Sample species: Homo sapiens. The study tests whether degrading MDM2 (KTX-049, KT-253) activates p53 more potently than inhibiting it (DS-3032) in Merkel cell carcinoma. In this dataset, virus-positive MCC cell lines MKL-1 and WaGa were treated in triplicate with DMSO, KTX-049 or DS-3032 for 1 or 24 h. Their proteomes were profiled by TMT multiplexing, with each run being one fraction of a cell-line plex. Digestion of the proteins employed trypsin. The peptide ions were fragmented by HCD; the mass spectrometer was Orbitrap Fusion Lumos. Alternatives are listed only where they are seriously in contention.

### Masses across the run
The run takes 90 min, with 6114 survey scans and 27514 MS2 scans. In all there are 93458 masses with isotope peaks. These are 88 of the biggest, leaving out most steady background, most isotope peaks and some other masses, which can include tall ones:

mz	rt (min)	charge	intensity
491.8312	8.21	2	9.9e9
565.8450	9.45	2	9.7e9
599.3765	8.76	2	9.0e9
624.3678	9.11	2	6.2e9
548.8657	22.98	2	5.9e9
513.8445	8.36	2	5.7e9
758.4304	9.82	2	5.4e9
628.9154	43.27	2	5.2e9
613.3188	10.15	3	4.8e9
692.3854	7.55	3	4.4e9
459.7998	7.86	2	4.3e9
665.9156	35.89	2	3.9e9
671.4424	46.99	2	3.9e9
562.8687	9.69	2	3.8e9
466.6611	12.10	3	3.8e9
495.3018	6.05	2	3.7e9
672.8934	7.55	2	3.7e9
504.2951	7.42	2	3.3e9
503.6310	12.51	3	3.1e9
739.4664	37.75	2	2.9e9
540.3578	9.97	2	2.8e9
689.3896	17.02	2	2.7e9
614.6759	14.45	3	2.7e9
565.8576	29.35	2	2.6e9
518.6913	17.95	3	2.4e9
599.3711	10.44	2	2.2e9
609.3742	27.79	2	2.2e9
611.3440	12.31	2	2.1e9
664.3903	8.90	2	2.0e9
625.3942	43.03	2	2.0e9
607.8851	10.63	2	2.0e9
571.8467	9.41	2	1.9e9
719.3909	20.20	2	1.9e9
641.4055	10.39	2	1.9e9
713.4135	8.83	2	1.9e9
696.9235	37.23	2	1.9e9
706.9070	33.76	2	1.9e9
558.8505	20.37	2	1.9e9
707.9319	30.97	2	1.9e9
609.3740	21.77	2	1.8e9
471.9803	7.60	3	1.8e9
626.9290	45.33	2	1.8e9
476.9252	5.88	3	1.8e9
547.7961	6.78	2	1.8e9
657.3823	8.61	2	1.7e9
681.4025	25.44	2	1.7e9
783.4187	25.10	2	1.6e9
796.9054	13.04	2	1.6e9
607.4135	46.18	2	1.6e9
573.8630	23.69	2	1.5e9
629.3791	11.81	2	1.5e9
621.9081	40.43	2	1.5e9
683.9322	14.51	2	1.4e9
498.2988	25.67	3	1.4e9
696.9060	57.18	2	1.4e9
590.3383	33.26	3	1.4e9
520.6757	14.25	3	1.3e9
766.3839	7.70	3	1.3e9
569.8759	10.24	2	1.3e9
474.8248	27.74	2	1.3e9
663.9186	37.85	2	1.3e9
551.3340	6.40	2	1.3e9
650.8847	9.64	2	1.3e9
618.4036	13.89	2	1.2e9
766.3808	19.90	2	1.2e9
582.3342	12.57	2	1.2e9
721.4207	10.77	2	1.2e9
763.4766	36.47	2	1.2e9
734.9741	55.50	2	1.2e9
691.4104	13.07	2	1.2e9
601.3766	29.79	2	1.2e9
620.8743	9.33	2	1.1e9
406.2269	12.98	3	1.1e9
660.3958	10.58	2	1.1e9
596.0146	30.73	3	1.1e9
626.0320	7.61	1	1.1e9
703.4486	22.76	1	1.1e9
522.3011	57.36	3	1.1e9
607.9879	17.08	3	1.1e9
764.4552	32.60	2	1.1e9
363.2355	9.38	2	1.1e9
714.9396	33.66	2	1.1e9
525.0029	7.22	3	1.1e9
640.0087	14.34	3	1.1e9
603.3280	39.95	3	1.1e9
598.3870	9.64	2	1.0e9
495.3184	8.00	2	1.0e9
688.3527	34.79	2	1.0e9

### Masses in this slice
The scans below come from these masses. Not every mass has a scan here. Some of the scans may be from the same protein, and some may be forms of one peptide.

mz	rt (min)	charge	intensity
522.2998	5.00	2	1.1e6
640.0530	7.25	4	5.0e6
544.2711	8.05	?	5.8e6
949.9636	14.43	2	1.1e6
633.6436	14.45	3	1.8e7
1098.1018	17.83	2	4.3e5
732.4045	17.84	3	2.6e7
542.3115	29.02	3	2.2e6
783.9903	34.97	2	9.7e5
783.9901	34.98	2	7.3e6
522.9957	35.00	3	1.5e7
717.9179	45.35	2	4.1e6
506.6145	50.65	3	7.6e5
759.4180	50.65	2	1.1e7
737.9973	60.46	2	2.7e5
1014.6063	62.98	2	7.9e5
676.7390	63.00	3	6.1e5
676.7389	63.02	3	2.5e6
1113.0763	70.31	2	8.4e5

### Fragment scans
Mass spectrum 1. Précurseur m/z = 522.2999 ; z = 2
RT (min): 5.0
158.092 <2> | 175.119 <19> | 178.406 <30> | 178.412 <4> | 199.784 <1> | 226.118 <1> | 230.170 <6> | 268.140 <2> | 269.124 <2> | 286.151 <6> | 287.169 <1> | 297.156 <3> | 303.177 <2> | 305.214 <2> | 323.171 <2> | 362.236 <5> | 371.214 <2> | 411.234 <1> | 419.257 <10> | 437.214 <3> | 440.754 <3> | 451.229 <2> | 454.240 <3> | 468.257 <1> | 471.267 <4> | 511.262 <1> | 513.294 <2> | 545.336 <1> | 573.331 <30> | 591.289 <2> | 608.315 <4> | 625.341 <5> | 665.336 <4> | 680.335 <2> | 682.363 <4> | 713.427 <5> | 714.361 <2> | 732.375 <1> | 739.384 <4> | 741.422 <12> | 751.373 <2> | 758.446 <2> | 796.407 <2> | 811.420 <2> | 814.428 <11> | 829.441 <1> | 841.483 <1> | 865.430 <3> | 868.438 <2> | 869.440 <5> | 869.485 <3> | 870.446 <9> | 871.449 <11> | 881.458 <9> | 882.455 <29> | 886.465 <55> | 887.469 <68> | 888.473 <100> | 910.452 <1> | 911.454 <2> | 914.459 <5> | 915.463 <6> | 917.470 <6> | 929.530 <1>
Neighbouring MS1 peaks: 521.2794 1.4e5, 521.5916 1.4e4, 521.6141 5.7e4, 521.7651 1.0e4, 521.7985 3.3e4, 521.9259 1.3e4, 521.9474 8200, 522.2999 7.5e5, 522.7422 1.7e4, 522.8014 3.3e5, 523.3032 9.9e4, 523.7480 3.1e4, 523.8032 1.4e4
Peak assignments:
* 175.119 = y1 +R
* 303.177 = y2 +Q
* 471.267 = y4 +PA
* 625.341 = y6 +PG
* 682.363 = y7 +G
* 362.236 = b1 +[+304.2071]-G
* 419.257 = b2 +G
* 573.331 = b4 +PG
* 741.422 = b6 +PA
* 869.485 = b7 +Q
* 158.092 = y1-NH3
* 286.151 = y2-NH3
* 454.240 = y4-NH3
* 511.262 = y5-NH3
* 608.315 = y6-NH3
* 665.336 = y7-NH3
* 545.336 = a4
* 713.427 = a6
* 841.483 = a7
* 513.294 = parent-H2O²⁺
* 226.118 = internal GPA
* 297.156 = internal PAQ
* 323.171 = internal PGPA
* 451.229 = internal PGPAQ
* 305.214 = intact tag
Likeliest peptide: [+304.2071]-GGPGPAQR
Confidence in the match: almost certain, 98%

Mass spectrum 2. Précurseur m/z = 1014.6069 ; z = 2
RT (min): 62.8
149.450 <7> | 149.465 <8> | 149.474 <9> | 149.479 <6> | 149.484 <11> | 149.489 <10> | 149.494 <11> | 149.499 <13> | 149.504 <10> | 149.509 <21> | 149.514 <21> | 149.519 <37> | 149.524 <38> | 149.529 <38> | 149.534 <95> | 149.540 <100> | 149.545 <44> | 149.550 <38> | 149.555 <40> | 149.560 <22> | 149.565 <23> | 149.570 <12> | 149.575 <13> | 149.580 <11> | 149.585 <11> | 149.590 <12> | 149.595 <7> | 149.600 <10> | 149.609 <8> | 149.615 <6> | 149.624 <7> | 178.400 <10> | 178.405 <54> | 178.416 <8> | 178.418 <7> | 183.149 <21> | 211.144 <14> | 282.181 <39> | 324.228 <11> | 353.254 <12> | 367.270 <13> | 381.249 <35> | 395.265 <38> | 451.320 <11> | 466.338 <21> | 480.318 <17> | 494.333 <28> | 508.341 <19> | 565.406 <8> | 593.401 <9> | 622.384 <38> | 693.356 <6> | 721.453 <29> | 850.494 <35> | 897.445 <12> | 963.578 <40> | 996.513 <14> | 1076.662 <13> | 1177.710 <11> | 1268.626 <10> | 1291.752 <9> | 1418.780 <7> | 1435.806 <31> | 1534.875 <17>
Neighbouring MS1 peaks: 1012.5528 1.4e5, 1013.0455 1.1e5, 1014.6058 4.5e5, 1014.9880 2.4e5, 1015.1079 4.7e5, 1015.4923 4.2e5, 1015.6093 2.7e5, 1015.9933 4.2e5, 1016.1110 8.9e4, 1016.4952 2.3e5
Peak assignments:
* 451.320 = y1 +K[+304.2071]
* 508.341 = y2 +G
* 622.384 = y3 +N
* 721.453 = y4 +V
* 850.494 = y5 +E
* 963.578 = y6 +I
* 1076.662 = y7 +I
* 1177.710 = y8 +T
* 1291.752 = y9 +N
* 1435.806 = y11 +GS
* 1534.875 = y12 +V
* 211.144 = b2 +LP
* 324.228 = b3 +L
* 395.265 = b4 +A
* 494.333 = b5 +V
* 593.401 = b6 +V
* 1418.780 = y11-NH3
* 183.149 = a2
* 367.270 = a4
* 466.338 = a5
* 565.406 = a6
* 282.181 = internal PLA
* 381.249 = internal PLAV
* 480.318 = internal PLAVV
Likeliest peptide: LPLAVVGSNTIIEVNGK[+304.2071]
Confidence in the match: almost certain, 99%

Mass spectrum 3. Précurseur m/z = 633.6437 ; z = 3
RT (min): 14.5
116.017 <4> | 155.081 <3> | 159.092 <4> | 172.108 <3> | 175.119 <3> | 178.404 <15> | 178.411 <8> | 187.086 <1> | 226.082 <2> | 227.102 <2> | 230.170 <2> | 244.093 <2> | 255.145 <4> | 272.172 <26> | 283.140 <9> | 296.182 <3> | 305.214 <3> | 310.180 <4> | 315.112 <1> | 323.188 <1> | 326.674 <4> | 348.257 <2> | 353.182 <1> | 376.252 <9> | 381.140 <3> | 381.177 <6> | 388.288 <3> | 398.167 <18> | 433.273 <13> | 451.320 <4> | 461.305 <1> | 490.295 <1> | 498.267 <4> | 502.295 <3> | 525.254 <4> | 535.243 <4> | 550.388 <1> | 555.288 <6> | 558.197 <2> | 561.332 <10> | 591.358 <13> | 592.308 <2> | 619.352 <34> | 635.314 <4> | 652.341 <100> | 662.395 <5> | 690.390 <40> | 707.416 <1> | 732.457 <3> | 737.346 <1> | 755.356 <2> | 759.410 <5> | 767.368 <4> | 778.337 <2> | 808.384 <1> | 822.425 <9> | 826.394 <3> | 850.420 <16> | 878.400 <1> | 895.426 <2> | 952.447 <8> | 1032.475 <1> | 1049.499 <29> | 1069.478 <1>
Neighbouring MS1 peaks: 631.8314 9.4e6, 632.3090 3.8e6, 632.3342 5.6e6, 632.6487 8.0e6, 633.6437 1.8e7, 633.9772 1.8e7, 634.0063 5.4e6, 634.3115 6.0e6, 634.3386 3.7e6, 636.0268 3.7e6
Peak assignments:
* 175.119 = y1 +R
* 272.172 = y2 +P
* 498.267 = y4 +PE
* 555.288 = y5 +G
* 652.341 = y6 +P
* 326.674 = y6²⁺
* 767.368 = y7 +D
* 895.426 = y8 +Q
* 952.447 = y9 +G
* 1049.499 = y10 +P
* 525.254 = y10²⁺
* 376.252 = b1 +[+304.2071]-A
* 433.273 = b2 +G
* 619.352 = b3 +W
* 690.390 = b4 +A
* 850.420 = b5 +C[+57.0215]
* 255.145 = y2-NH3
* 635.314 = y6-NH3
* 878.400 = y8-NH3
* 1032.475 = y10-NH3
* 348.257 = a1
* 591.358 = a3
* 662.395 = a4
* 822.425 = a5
* 155.081 = internal PG
* 227.102 = internal PE
* 244.093 = internal QD
* 283.140 = internal PGQ
* 315.112 = internal C[+57.0215]PG
* 381.177 = internal PGPE
* 398.167 = internal PGQD
* 159.092 = imm(W)
* 305.214 = intact tag
Likeliest peptide: [+304.2071]-AGWAC[+57.0215]PGQDPGPEPR
Confidence in the match: almost certain, 99%

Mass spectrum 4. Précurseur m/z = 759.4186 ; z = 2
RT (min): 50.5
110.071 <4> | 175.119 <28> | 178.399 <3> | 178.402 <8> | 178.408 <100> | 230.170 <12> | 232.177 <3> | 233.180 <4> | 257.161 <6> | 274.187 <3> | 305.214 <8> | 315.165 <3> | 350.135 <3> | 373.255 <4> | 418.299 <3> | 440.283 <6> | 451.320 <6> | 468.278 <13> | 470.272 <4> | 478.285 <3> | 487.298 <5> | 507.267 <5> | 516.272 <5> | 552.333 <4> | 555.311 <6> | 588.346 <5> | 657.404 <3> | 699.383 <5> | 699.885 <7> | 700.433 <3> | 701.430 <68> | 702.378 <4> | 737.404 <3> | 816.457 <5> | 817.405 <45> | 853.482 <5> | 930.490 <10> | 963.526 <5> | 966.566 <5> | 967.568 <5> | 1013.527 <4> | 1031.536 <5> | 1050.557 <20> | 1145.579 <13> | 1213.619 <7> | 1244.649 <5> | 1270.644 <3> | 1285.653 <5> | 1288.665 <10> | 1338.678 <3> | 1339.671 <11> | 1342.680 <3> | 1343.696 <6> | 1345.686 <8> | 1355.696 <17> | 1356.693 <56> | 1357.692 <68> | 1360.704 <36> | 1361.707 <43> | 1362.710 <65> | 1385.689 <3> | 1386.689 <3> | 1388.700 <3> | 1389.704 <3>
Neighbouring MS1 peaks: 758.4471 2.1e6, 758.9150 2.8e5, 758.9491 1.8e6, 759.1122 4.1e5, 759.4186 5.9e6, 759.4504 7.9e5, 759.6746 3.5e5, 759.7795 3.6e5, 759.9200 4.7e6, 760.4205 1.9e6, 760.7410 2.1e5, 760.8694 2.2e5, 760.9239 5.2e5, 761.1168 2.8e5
Peak assignments:
* 175.119 = y1 +R
* 274.187 = y2 +V
* 373.255 = y3 +V
* 487.298 = y4 +N
* 588.346 = y5 +T
* 701.430 = y6 +I
* 816.457 = y7 +D
* 963.526 = y8 +F
* 1050.557 = y9 +S
* 468.278 = b1 +[+304.2071]-Y
* 555.311 = b2 +S
* 702.378 = b3 +F
* 817.405 = b4 +D
* 930.490 = b5 +I
* 1031.536 = b6 +T
* 1145.579 = b7 +N
* 1244.649 = b8 +V
* 257.161 = y2-NH3
* 470.272 = y4-NH3
* 1013.527 = b6-H2O
* 440.283 = a1
* 315.165 = internal TNV
* 350.135 = internal SFD
* 305.214 = intact tag
Likeliest peptide: [+304.2071]-YSFDITNVVR
Confidence in the match: almost certain, 99%

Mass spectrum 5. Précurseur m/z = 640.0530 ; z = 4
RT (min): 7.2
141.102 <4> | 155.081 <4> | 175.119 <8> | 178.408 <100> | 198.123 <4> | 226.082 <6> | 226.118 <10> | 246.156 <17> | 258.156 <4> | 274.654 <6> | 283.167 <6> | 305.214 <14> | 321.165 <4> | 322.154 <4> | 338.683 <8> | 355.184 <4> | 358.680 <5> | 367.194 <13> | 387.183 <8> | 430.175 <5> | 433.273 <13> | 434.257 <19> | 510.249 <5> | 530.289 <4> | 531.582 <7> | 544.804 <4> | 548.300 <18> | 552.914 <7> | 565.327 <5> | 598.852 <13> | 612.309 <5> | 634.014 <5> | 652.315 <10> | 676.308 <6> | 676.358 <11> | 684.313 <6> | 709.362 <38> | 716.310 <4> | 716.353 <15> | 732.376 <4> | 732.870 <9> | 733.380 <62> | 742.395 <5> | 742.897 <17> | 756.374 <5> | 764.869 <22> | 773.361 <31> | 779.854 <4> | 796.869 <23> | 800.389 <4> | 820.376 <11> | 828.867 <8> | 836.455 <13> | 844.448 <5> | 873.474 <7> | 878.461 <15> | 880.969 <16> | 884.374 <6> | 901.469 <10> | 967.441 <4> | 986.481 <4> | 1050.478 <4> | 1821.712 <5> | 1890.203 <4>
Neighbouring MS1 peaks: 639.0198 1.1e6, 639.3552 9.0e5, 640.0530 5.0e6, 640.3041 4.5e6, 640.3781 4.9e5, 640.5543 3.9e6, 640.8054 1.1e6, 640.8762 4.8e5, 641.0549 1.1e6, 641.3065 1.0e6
Peak assignments:
* 175.119 = y1 +R
* 322.154 = y2 +M[+15.9949]
* 676.308 = y5 +PQE
* 773.361 = y6 +P
* 387.183 = y6²⁺
* 967.441 = y8 +GH
* 716.310 = y12²⁺
* 828.867 = y14²⁺ +PQ
* 552.914 = y14³⁺
* 434.257 = b1 +[+304.2071]-E
* 548.300 = b2 +N
* 676.358 = b3 +Q
* 733.380 = b4 +G
* 901.469 = b6 +PA
* 258.156 = y2-CH4SO
* 612.309 = y5-CH4SO
* 709.362 = y6-CH4SO
* 355.184 = y6-CH4SO²⁺
* 684.313 = y12-CH4SO²⁺
* 796.869 = y14-CH4SO²⁺
* 530.289 = b2-H2O
* 716.353 = b4-NH3
* 873.474 = a6
* 226.118 = internal GPA
* 305.214 = intact tag
Likeliest peptide: [+304.2071]-ENQGPAPQGMIM[+31.9898]GHPPQEM[+15.9949]R
Confidence in the match: more likely than not, 65%
Alternatives: [+304.2071]-ENQGPAPQGM[+31.9898]IMGHPPQEM[+15.9949]R (less likely, 25%)
Localization is not certain.

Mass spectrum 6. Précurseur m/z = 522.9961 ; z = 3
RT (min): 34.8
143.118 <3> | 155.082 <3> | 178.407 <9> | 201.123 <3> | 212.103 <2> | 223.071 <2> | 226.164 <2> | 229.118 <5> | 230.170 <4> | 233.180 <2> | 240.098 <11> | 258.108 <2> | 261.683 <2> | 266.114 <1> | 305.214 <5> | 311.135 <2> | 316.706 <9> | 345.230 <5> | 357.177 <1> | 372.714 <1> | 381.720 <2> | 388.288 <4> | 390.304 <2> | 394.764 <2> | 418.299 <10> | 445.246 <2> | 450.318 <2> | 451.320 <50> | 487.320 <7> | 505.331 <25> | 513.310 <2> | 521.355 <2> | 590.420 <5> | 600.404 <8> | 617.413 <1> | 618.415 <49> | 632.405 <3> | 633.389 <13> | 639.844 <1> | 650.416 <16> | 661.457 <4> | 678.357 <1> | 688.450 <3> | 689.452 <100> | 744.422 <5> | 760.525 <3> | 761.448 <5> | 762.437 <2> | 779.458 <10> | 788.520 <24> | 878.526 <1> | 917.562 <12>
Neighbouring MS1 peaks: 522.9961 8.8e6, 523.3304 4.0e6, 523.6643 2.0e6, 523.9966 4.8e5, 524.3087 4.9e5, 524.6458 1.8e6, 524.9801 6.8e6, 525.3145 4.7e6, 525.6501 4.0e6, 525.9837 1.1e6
Peak assignments:
* 451.320 = y1 +K[+304.2071]
* 226.164 = y1²⁺
* 261.683 = y2²⁺ +A
* 650.416 = y3 +Q
* 779.458 = y4 +E
* 878.526 = y5 +V
* 418.299 = b1 +[+304.2071]-L
* 505.331 = b2 +S
* 618.415 = b3 +I
* 689.452 = b4 +A
* 788.520 = b5 +V
* 917.562 = b6 +E
* 632.405 = y3-H2O
* 633.389 = y3-NH3
* 761.448 = y4-H2O
* 762.437 = y4-NH3
* 381.720 = y4-NH3²⁺
* 487.320 = b2-H2O
* 600.404 = b3-H2O
* 390.304 = a1
* 590.420 = a3
* 661.457 = a4
* 760.525 = a5
* 201.123 = internal SI
* 229.118 = internal VE
* 240.098 = internal EQ-H2O
* 258.108 = internal EQ
* 357.177 = internal VEQ
* 305.214 = intact tag
Likeliest peptide: [+304.2071]-LSIAVEQAK[+304.2071]
Confidence in the match: almost certain, 99%

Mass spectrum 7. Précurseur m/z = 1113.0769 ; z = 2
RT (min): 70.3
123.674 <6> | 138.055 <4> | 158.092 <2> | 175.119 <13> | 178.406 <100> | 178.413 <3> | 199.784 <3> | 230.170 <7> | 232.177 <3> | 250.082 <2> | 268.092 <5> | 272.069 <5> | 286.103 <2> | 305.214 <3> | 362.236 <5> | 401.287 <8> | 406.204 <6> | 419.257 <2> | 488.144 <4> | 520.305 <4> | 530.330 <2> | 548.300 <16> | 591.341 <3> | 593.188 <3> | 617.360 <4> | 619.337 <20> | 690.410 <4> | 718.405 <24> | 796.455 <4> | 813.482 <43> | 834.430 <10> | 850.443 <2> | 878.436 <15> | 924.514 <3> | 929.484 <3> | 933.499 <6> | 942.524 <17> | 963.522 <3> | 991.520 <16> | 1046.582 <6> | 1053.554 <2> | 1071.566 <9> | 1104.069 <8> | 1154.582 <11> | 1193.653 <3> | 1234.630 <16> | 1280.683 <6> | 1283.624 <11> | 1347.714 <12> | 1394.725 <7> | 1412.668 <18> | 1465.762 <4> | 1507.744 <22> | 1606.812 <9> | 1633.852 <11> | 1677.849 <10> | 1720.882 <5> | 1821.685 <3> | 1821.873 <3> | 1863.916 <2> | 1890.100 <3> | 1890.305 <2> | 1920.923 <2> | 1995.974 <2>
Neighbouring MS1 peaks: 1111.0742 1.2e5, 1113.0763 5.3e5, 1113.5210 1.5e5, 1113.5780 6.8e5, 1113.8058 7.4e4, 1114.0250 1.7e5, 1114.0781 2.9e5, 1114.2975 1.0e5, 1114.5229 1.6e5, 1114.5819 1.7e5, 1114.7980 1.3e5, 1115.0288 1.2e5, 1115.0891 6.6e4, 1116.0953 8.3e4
Peak assignments:
* 175.119 = y1 +R
* 401.287 = y3 +LL
* 530.330 = y4 +E
* 617.360 = y5 +S
* 813.482 = y7 +PV
* 942.524 = y8 +E
* 1071.566 = y9 +E
* 1234.630 = y10 +Y
* 1347.714 = y11 +L
* 1507.744 = y12 +C[+57.0215]
* 1606.812 = y13 +V
* 1677.849 = y14 +A
* 1863.916 = y16 +GE
* 362.236 = b1 +[+304.2071]-G
* 419.257 = b2 +G
* 548.300 = b3 +E
* 619.337 = b4 +A
* 718.405 = b5 +V
* 878.436 = b6 +C[+57.0215]
* 991.520 = b7 +L
* 1154.582 = b8 +Y
* 1283.624 = b9 +E
* 1412.668 = b10 +E
* 158.092 = y1-NH3
* 796.455 = y7-NH3
* 924.514 = y8-H2O
* 1053.554 = y9-H2O
* 520.305 = a3
* 591.341 = a4
* 690.410 = a5
* 850.443 = a6
* 963.522 = a7
* 1104.069 = parent-H2O²⁺
* 305.214 = intact tag
Likeliest peptide: [+304.2071]-GGEAVC[+57.0215]LYEEPVSELLR
Confidence in the match: almost certain, 99%

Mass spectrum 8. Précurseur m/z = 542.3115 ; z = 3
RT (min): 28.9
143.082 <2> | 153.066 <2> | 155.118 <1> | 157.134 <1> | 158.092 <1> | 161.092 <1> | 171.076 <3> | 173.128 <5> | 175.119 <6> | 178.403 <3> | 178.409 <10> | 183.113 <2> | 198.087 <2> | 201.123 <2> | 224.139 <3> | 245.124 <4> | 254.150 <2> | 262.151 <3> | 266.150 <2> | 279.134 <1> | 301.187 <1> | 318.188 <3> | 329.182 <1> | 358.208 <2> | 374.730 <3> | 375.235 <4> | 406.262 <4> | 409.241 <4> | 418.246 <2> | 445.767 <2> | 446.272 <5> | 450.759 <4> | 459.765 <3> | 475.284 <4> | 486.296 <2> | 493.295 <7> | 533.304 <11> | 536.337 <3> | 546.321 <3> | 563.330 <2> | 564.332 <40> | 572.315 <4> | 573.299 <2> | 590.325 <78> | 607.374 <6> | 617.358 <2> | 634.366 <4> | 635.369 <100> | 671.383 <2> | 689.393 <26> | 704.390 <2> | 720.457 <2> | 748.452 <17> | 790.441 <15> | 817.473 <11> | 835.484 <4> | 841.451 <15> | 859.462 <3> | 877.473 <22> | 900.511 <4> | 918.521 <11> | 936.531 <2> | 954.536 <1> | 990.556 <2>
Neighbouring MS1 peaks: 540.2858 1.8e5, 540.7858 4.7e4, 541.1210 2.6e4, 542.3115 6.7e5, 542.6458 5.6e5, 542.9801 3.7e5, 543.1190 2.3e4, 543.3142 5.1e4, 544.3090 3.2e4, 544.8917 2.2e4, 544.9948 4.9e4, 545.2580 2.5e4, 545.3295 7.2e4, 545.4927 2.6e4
Peak assignments:
* 175.119 = y1 +R
* 262.151 = y2 +S
* 375.235 = y3 +I
* 446.272 = y4 +A
* 533.304 = y5 +S
* 590.325 = y6 +G
* 689.393 = y7 +V
* 790.441 = y8 +T
* 877.473 = y9 +S
* 990.556 = y10 +L
* 406.262 = b1 +[+304.2071]-T
* 493.295 = b2 +S
* 564.332 = b3 +A
* 635.369 = b4 +A
* 748.452 = b5 +L
* 835.484 = b6 +S
* 936.531 = b7 +T
* 158.092 = y1-NH3
* 245.124 = y2-NH3
* 358.208 = y3-NH3
* 572.315 = y6-H2O
* 573.299 = y6-NH3
* 671.383 = y7-H2O
* 859.462 = y9-H2O
* 475.284 = b2-H2O
* 546.321 = b3-H2O
* 617.358 = b4-H2O
* 817.473 = b6-H2O
* 918.521 = b7-H2O
* 536.337 = a3
* 607.374 = a4
* 720.457 = a5
* 143.082 = internal AA
* 173.128 = internal LS-CO
* 183.113 = internal LS-H2O
* 201.123 = internal LS
* 329.182 = internal GSAI
Likeliest peptide: [+304.2071]-TSAALSTVGSAISR
Confidence in the match: almost certain, 99%

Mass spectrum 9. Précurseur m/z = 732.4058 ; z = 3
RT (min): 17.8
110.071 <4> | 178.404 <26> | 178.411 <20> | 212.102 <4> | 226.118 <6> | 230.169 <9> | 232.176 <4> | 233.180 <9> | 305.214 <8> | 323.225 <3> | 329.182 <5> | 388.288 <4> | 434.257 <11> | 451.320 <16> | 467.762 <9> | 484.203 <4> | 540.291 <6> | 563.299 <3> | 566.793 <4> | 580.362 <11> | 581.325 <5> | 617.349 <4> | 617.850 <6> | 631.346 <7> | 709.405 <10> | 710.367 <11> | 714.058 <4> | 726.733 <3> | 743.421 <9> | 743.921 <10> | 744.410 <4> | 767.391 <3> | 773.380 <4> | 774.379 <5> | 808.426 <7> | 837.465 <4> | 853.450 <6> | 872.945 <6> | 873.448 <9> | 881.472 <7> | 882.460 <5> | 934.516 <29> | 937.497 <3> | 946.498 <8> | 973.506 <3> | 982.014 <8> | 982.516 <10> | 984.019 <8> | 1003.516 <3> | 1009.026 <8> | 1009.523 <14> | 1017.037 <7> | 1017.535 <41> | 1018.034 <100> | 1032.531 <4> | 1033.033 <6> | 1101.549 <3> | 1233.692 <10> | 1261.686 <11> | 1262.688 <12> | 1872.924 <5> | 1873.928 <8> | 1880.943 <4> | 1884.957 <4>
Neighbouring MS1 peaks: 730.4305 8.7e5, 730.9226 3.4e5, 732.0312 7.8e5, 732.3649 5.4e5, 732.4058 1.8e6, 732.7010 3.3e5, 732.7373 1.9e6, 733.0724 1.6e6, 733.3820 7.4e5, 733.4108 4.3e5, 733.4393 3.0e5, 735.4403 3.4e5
Peak assignments:
* 451.320 = y1 +K[+304.2071]
* 580.362 = y2 +E
* 709.405 = y3 +E
* 837.465 = y4 +Q
* 934.516 = y5 +P
* 467.762 = y5²⁺
* 743.421 = y11²⁺
* 881.472 = y13²⁺ +FE
* 434.257 = b1 +[+304.2071]-E
* 581.325 = b2 +F
* 710.367 = b3 +E
* 767.391 = b4 +G
* 937.497 = b5 +R[+14.0157]
* 1261.686 = b9
* 631.346 = b9²⁺
* 808.426 = b12²⁺ +PQE
* 872.945 = b13²⁺ +E
* 1233.692 = a9
* 726.733 = parent-NH3³⁺
* 212.102 = internal GGP
* 484.203 = internal PQEE
* 305.214 = intact tag
* 743.921 = y11²⁺ M+1
* 873.448 = b13²⁺ M+1
* 1262.688 = b9 M+1
Likeliest peptide: [+304.2071]-EFEGR[+14.0157]GGPLPQEEK[+304.2071]
Confidence in the match: highly likely, 90%

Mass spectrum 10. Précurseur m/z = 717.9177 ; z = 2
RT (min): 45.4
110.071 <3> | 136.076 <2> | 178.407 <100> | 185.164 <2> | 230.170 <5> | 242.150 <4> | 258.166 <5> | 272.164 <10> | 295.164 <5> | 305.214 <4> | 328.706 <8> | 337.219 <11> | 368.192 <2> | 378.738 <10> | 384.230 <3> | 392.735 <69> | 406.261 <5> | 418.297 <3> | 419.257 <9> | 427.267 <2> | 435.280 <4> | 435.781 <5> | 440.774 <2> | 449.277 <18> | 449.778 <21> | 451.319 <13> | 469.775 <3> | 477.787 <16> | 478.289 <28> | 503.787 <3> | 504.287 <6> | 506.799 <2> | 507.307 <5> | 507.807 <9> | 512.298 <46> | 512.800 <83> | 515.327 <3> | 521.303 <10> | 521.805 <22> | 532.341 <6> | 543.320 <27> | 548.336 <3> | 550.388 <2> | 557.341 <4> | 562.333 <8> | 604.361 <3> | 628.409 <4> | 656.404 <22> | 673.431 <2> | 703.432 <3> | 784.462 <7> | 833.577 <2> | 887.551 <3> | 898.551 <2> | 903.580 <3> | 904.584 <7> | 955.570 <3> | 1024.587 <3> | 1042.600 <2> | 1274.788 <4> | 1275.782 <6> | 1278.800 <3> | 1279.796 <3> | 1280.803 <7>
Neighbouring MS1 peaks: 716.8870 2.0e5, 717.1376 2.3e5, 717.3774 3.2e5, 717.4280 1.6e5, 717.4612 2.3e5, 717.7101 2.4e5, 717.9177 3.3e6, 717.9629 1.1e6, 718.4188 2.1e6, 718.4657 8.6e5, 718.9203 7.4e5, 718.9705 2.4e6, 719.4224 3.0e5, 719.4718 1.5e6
Peak assignments:
* 295.164 = y2 +LY
* 406.261 = b1 +[+304.2071]-T
* 543.320 = b2 +H
* 656.404 = b3 +L
* 784.462 = b4 +Q
* 449.277 = b5²⁺ +L
* 477.787 = b6²⁺ +G
* 521.303 = b7²⁺ +S
* 512.298 = b7-H2O²⁺
* 515.327 = a2
* 628.409 = a3
* 110.071 = imm(H)
* 136.076 = imm(Y)
* 305.214 = intact tag
* 449.778 = b5²⁺ M+1
Likeliest peptide: [+304.2071]-THLQLGSVLY
Confidence in the match: almost certain, 99%

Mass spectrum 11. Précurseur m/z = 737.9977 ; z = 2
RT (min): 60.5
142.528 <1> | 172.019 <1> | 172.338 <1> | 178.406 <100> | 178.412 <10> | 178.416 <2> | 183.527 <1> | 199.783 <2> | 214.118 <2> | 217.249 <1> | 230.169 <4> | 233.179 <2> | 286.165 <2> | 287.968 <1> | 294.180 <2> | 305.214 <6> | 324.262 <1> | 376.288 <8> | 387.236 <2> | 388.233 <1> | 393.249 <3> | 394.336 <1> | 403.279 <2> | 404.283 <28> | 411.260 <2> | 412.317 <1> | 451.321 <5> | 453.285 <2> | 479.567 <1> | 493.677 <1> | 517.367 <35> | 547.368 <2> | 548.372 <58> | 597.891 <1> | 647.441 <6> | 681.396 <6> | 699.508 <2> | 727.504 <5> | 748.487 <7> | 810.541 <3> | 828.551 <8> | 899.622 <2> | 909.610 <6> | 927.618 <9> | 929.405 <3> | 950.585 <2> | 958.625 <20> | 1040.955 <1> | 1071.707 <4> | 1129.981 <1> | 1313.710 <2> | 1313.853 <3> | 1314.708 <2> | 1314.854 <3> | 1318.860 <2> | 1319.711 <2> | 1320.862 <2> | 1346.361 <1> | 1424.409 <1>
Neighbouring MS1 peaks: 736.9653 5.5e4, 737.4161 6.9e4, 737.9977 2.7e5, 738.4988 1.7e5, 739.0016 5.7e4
Peak assignments:
* 451.321 = y1 +K[+304.2071]
* 548.372 = y2 +P
* 647.441 = y3 +V
* 748.487 = y4 +T
* 958.625 = y6 +PI
* 1071.707 = y7 +L
* 404.283 = b1 +[+304.2071]-V
* 517.367 = b2 +L
* 727.504 = b4 +PI
* 828.551 = b5 +T
* 927.618 = b6 +V
* 810.541 = b5-H2O
* 909.610 = b6-H2O
* 376.288 = a1
* 699.508 = a4
* 899.622 = a6
* 411.260 = internal PITV
* 305.214 = intact tag
Likeliest peptide: [+304.2071]-VLPITVPK[+304.2071]
Confidence in the match: almost certain, 99%

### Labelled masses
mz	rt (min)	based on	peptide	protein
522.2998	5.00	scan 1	[+304.2071]-GGPGPAQR	WDR33
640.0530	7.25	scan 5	[+304.2071]-ENQGPAPQGMIM[+31.9898]GHPPQEM[+15.9949]R (site uncertain)	WDR33
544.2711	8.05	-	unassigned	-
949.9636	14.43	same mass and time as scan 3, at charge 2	[+304.2071]-AGWAC[+57.0215]PGQDPGPEPR	ACTR5
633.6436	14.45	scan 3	[+304.2071]-AGWAC[+57.0215]PGQDPGPEPR	ACTR5
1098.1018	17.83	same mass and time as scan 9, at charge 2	[+304.2071]-EFEGR[+14.0157]GGPLPQEEK[+304.2071]	WDR33
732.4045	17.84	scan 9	[+304.2071]-EFEGR[+14.0157]GGPLPQEEK[+304.2071]	WDR33
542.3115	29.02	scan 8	[+304.2071]-TSAALSTVGSAISR	TPD52L2
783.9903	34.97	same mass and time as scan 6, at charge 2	[+304.2071]-LSIAVEQAK[+304.2071]	ACTR5
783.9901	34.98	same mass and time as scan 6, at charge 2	[+304.2071]-LSIAVEQAK[+304.2071]	ACTR5
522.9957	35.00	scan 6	[+304.2071]-LSIAVEQAK[+304.2071]	ACTR5
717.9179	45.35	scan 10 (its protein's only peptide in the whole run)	[+304.2071]-THLQLGSVLY	MAU2 (rests on one peptide)
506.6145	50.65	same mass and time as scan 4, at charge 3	[+304.2071]-YSFDITNVVR	MANBA
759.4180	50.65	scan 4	[+304.2071]-YSFDITNVVR	MANBA
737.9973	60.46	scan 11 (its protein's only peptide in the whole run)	[+304.2071]-VLPITVPK[+304.2071]	TPX2 (rests on one peptide)
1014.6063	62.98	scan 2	LPLAVVGSNTIIEVNGK[+304.2071]	SEPTIN7
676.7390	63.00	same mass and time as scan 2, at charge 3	LPLAVVGSNTIIEVNGK[+304.2071]	SEPTIN7
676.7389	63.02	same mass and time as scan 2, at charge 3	LPLAVVGSNTIIEVNGK[+304.2071]	SEPTIN7
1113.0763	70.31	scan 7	[+304.2071]-GGEAVC[+57.0215]LYEEPVSELLR	MANBA

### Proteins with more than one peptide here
- Scans 1, 5 and 9: 3 peptides of pre-mRNA 3' end processing protein WDR33 (WDR33, Q9C0J8). These scans cover residues 792-811, 1031-1044 and 1263-1270 of its 1336 residues.
- Scans 3 and 6: 2 peptides of Actin-related protein 5 (ACTR5, Q9H9F9). These scans cover residues 44-58 and 364-372 of its 607 residues.
- Scans 4 and 7: 2 peptides of Beta-mannosidase (MANBA, O00462). These scans cover residues 126-135 and 743-759 of its 879 residues.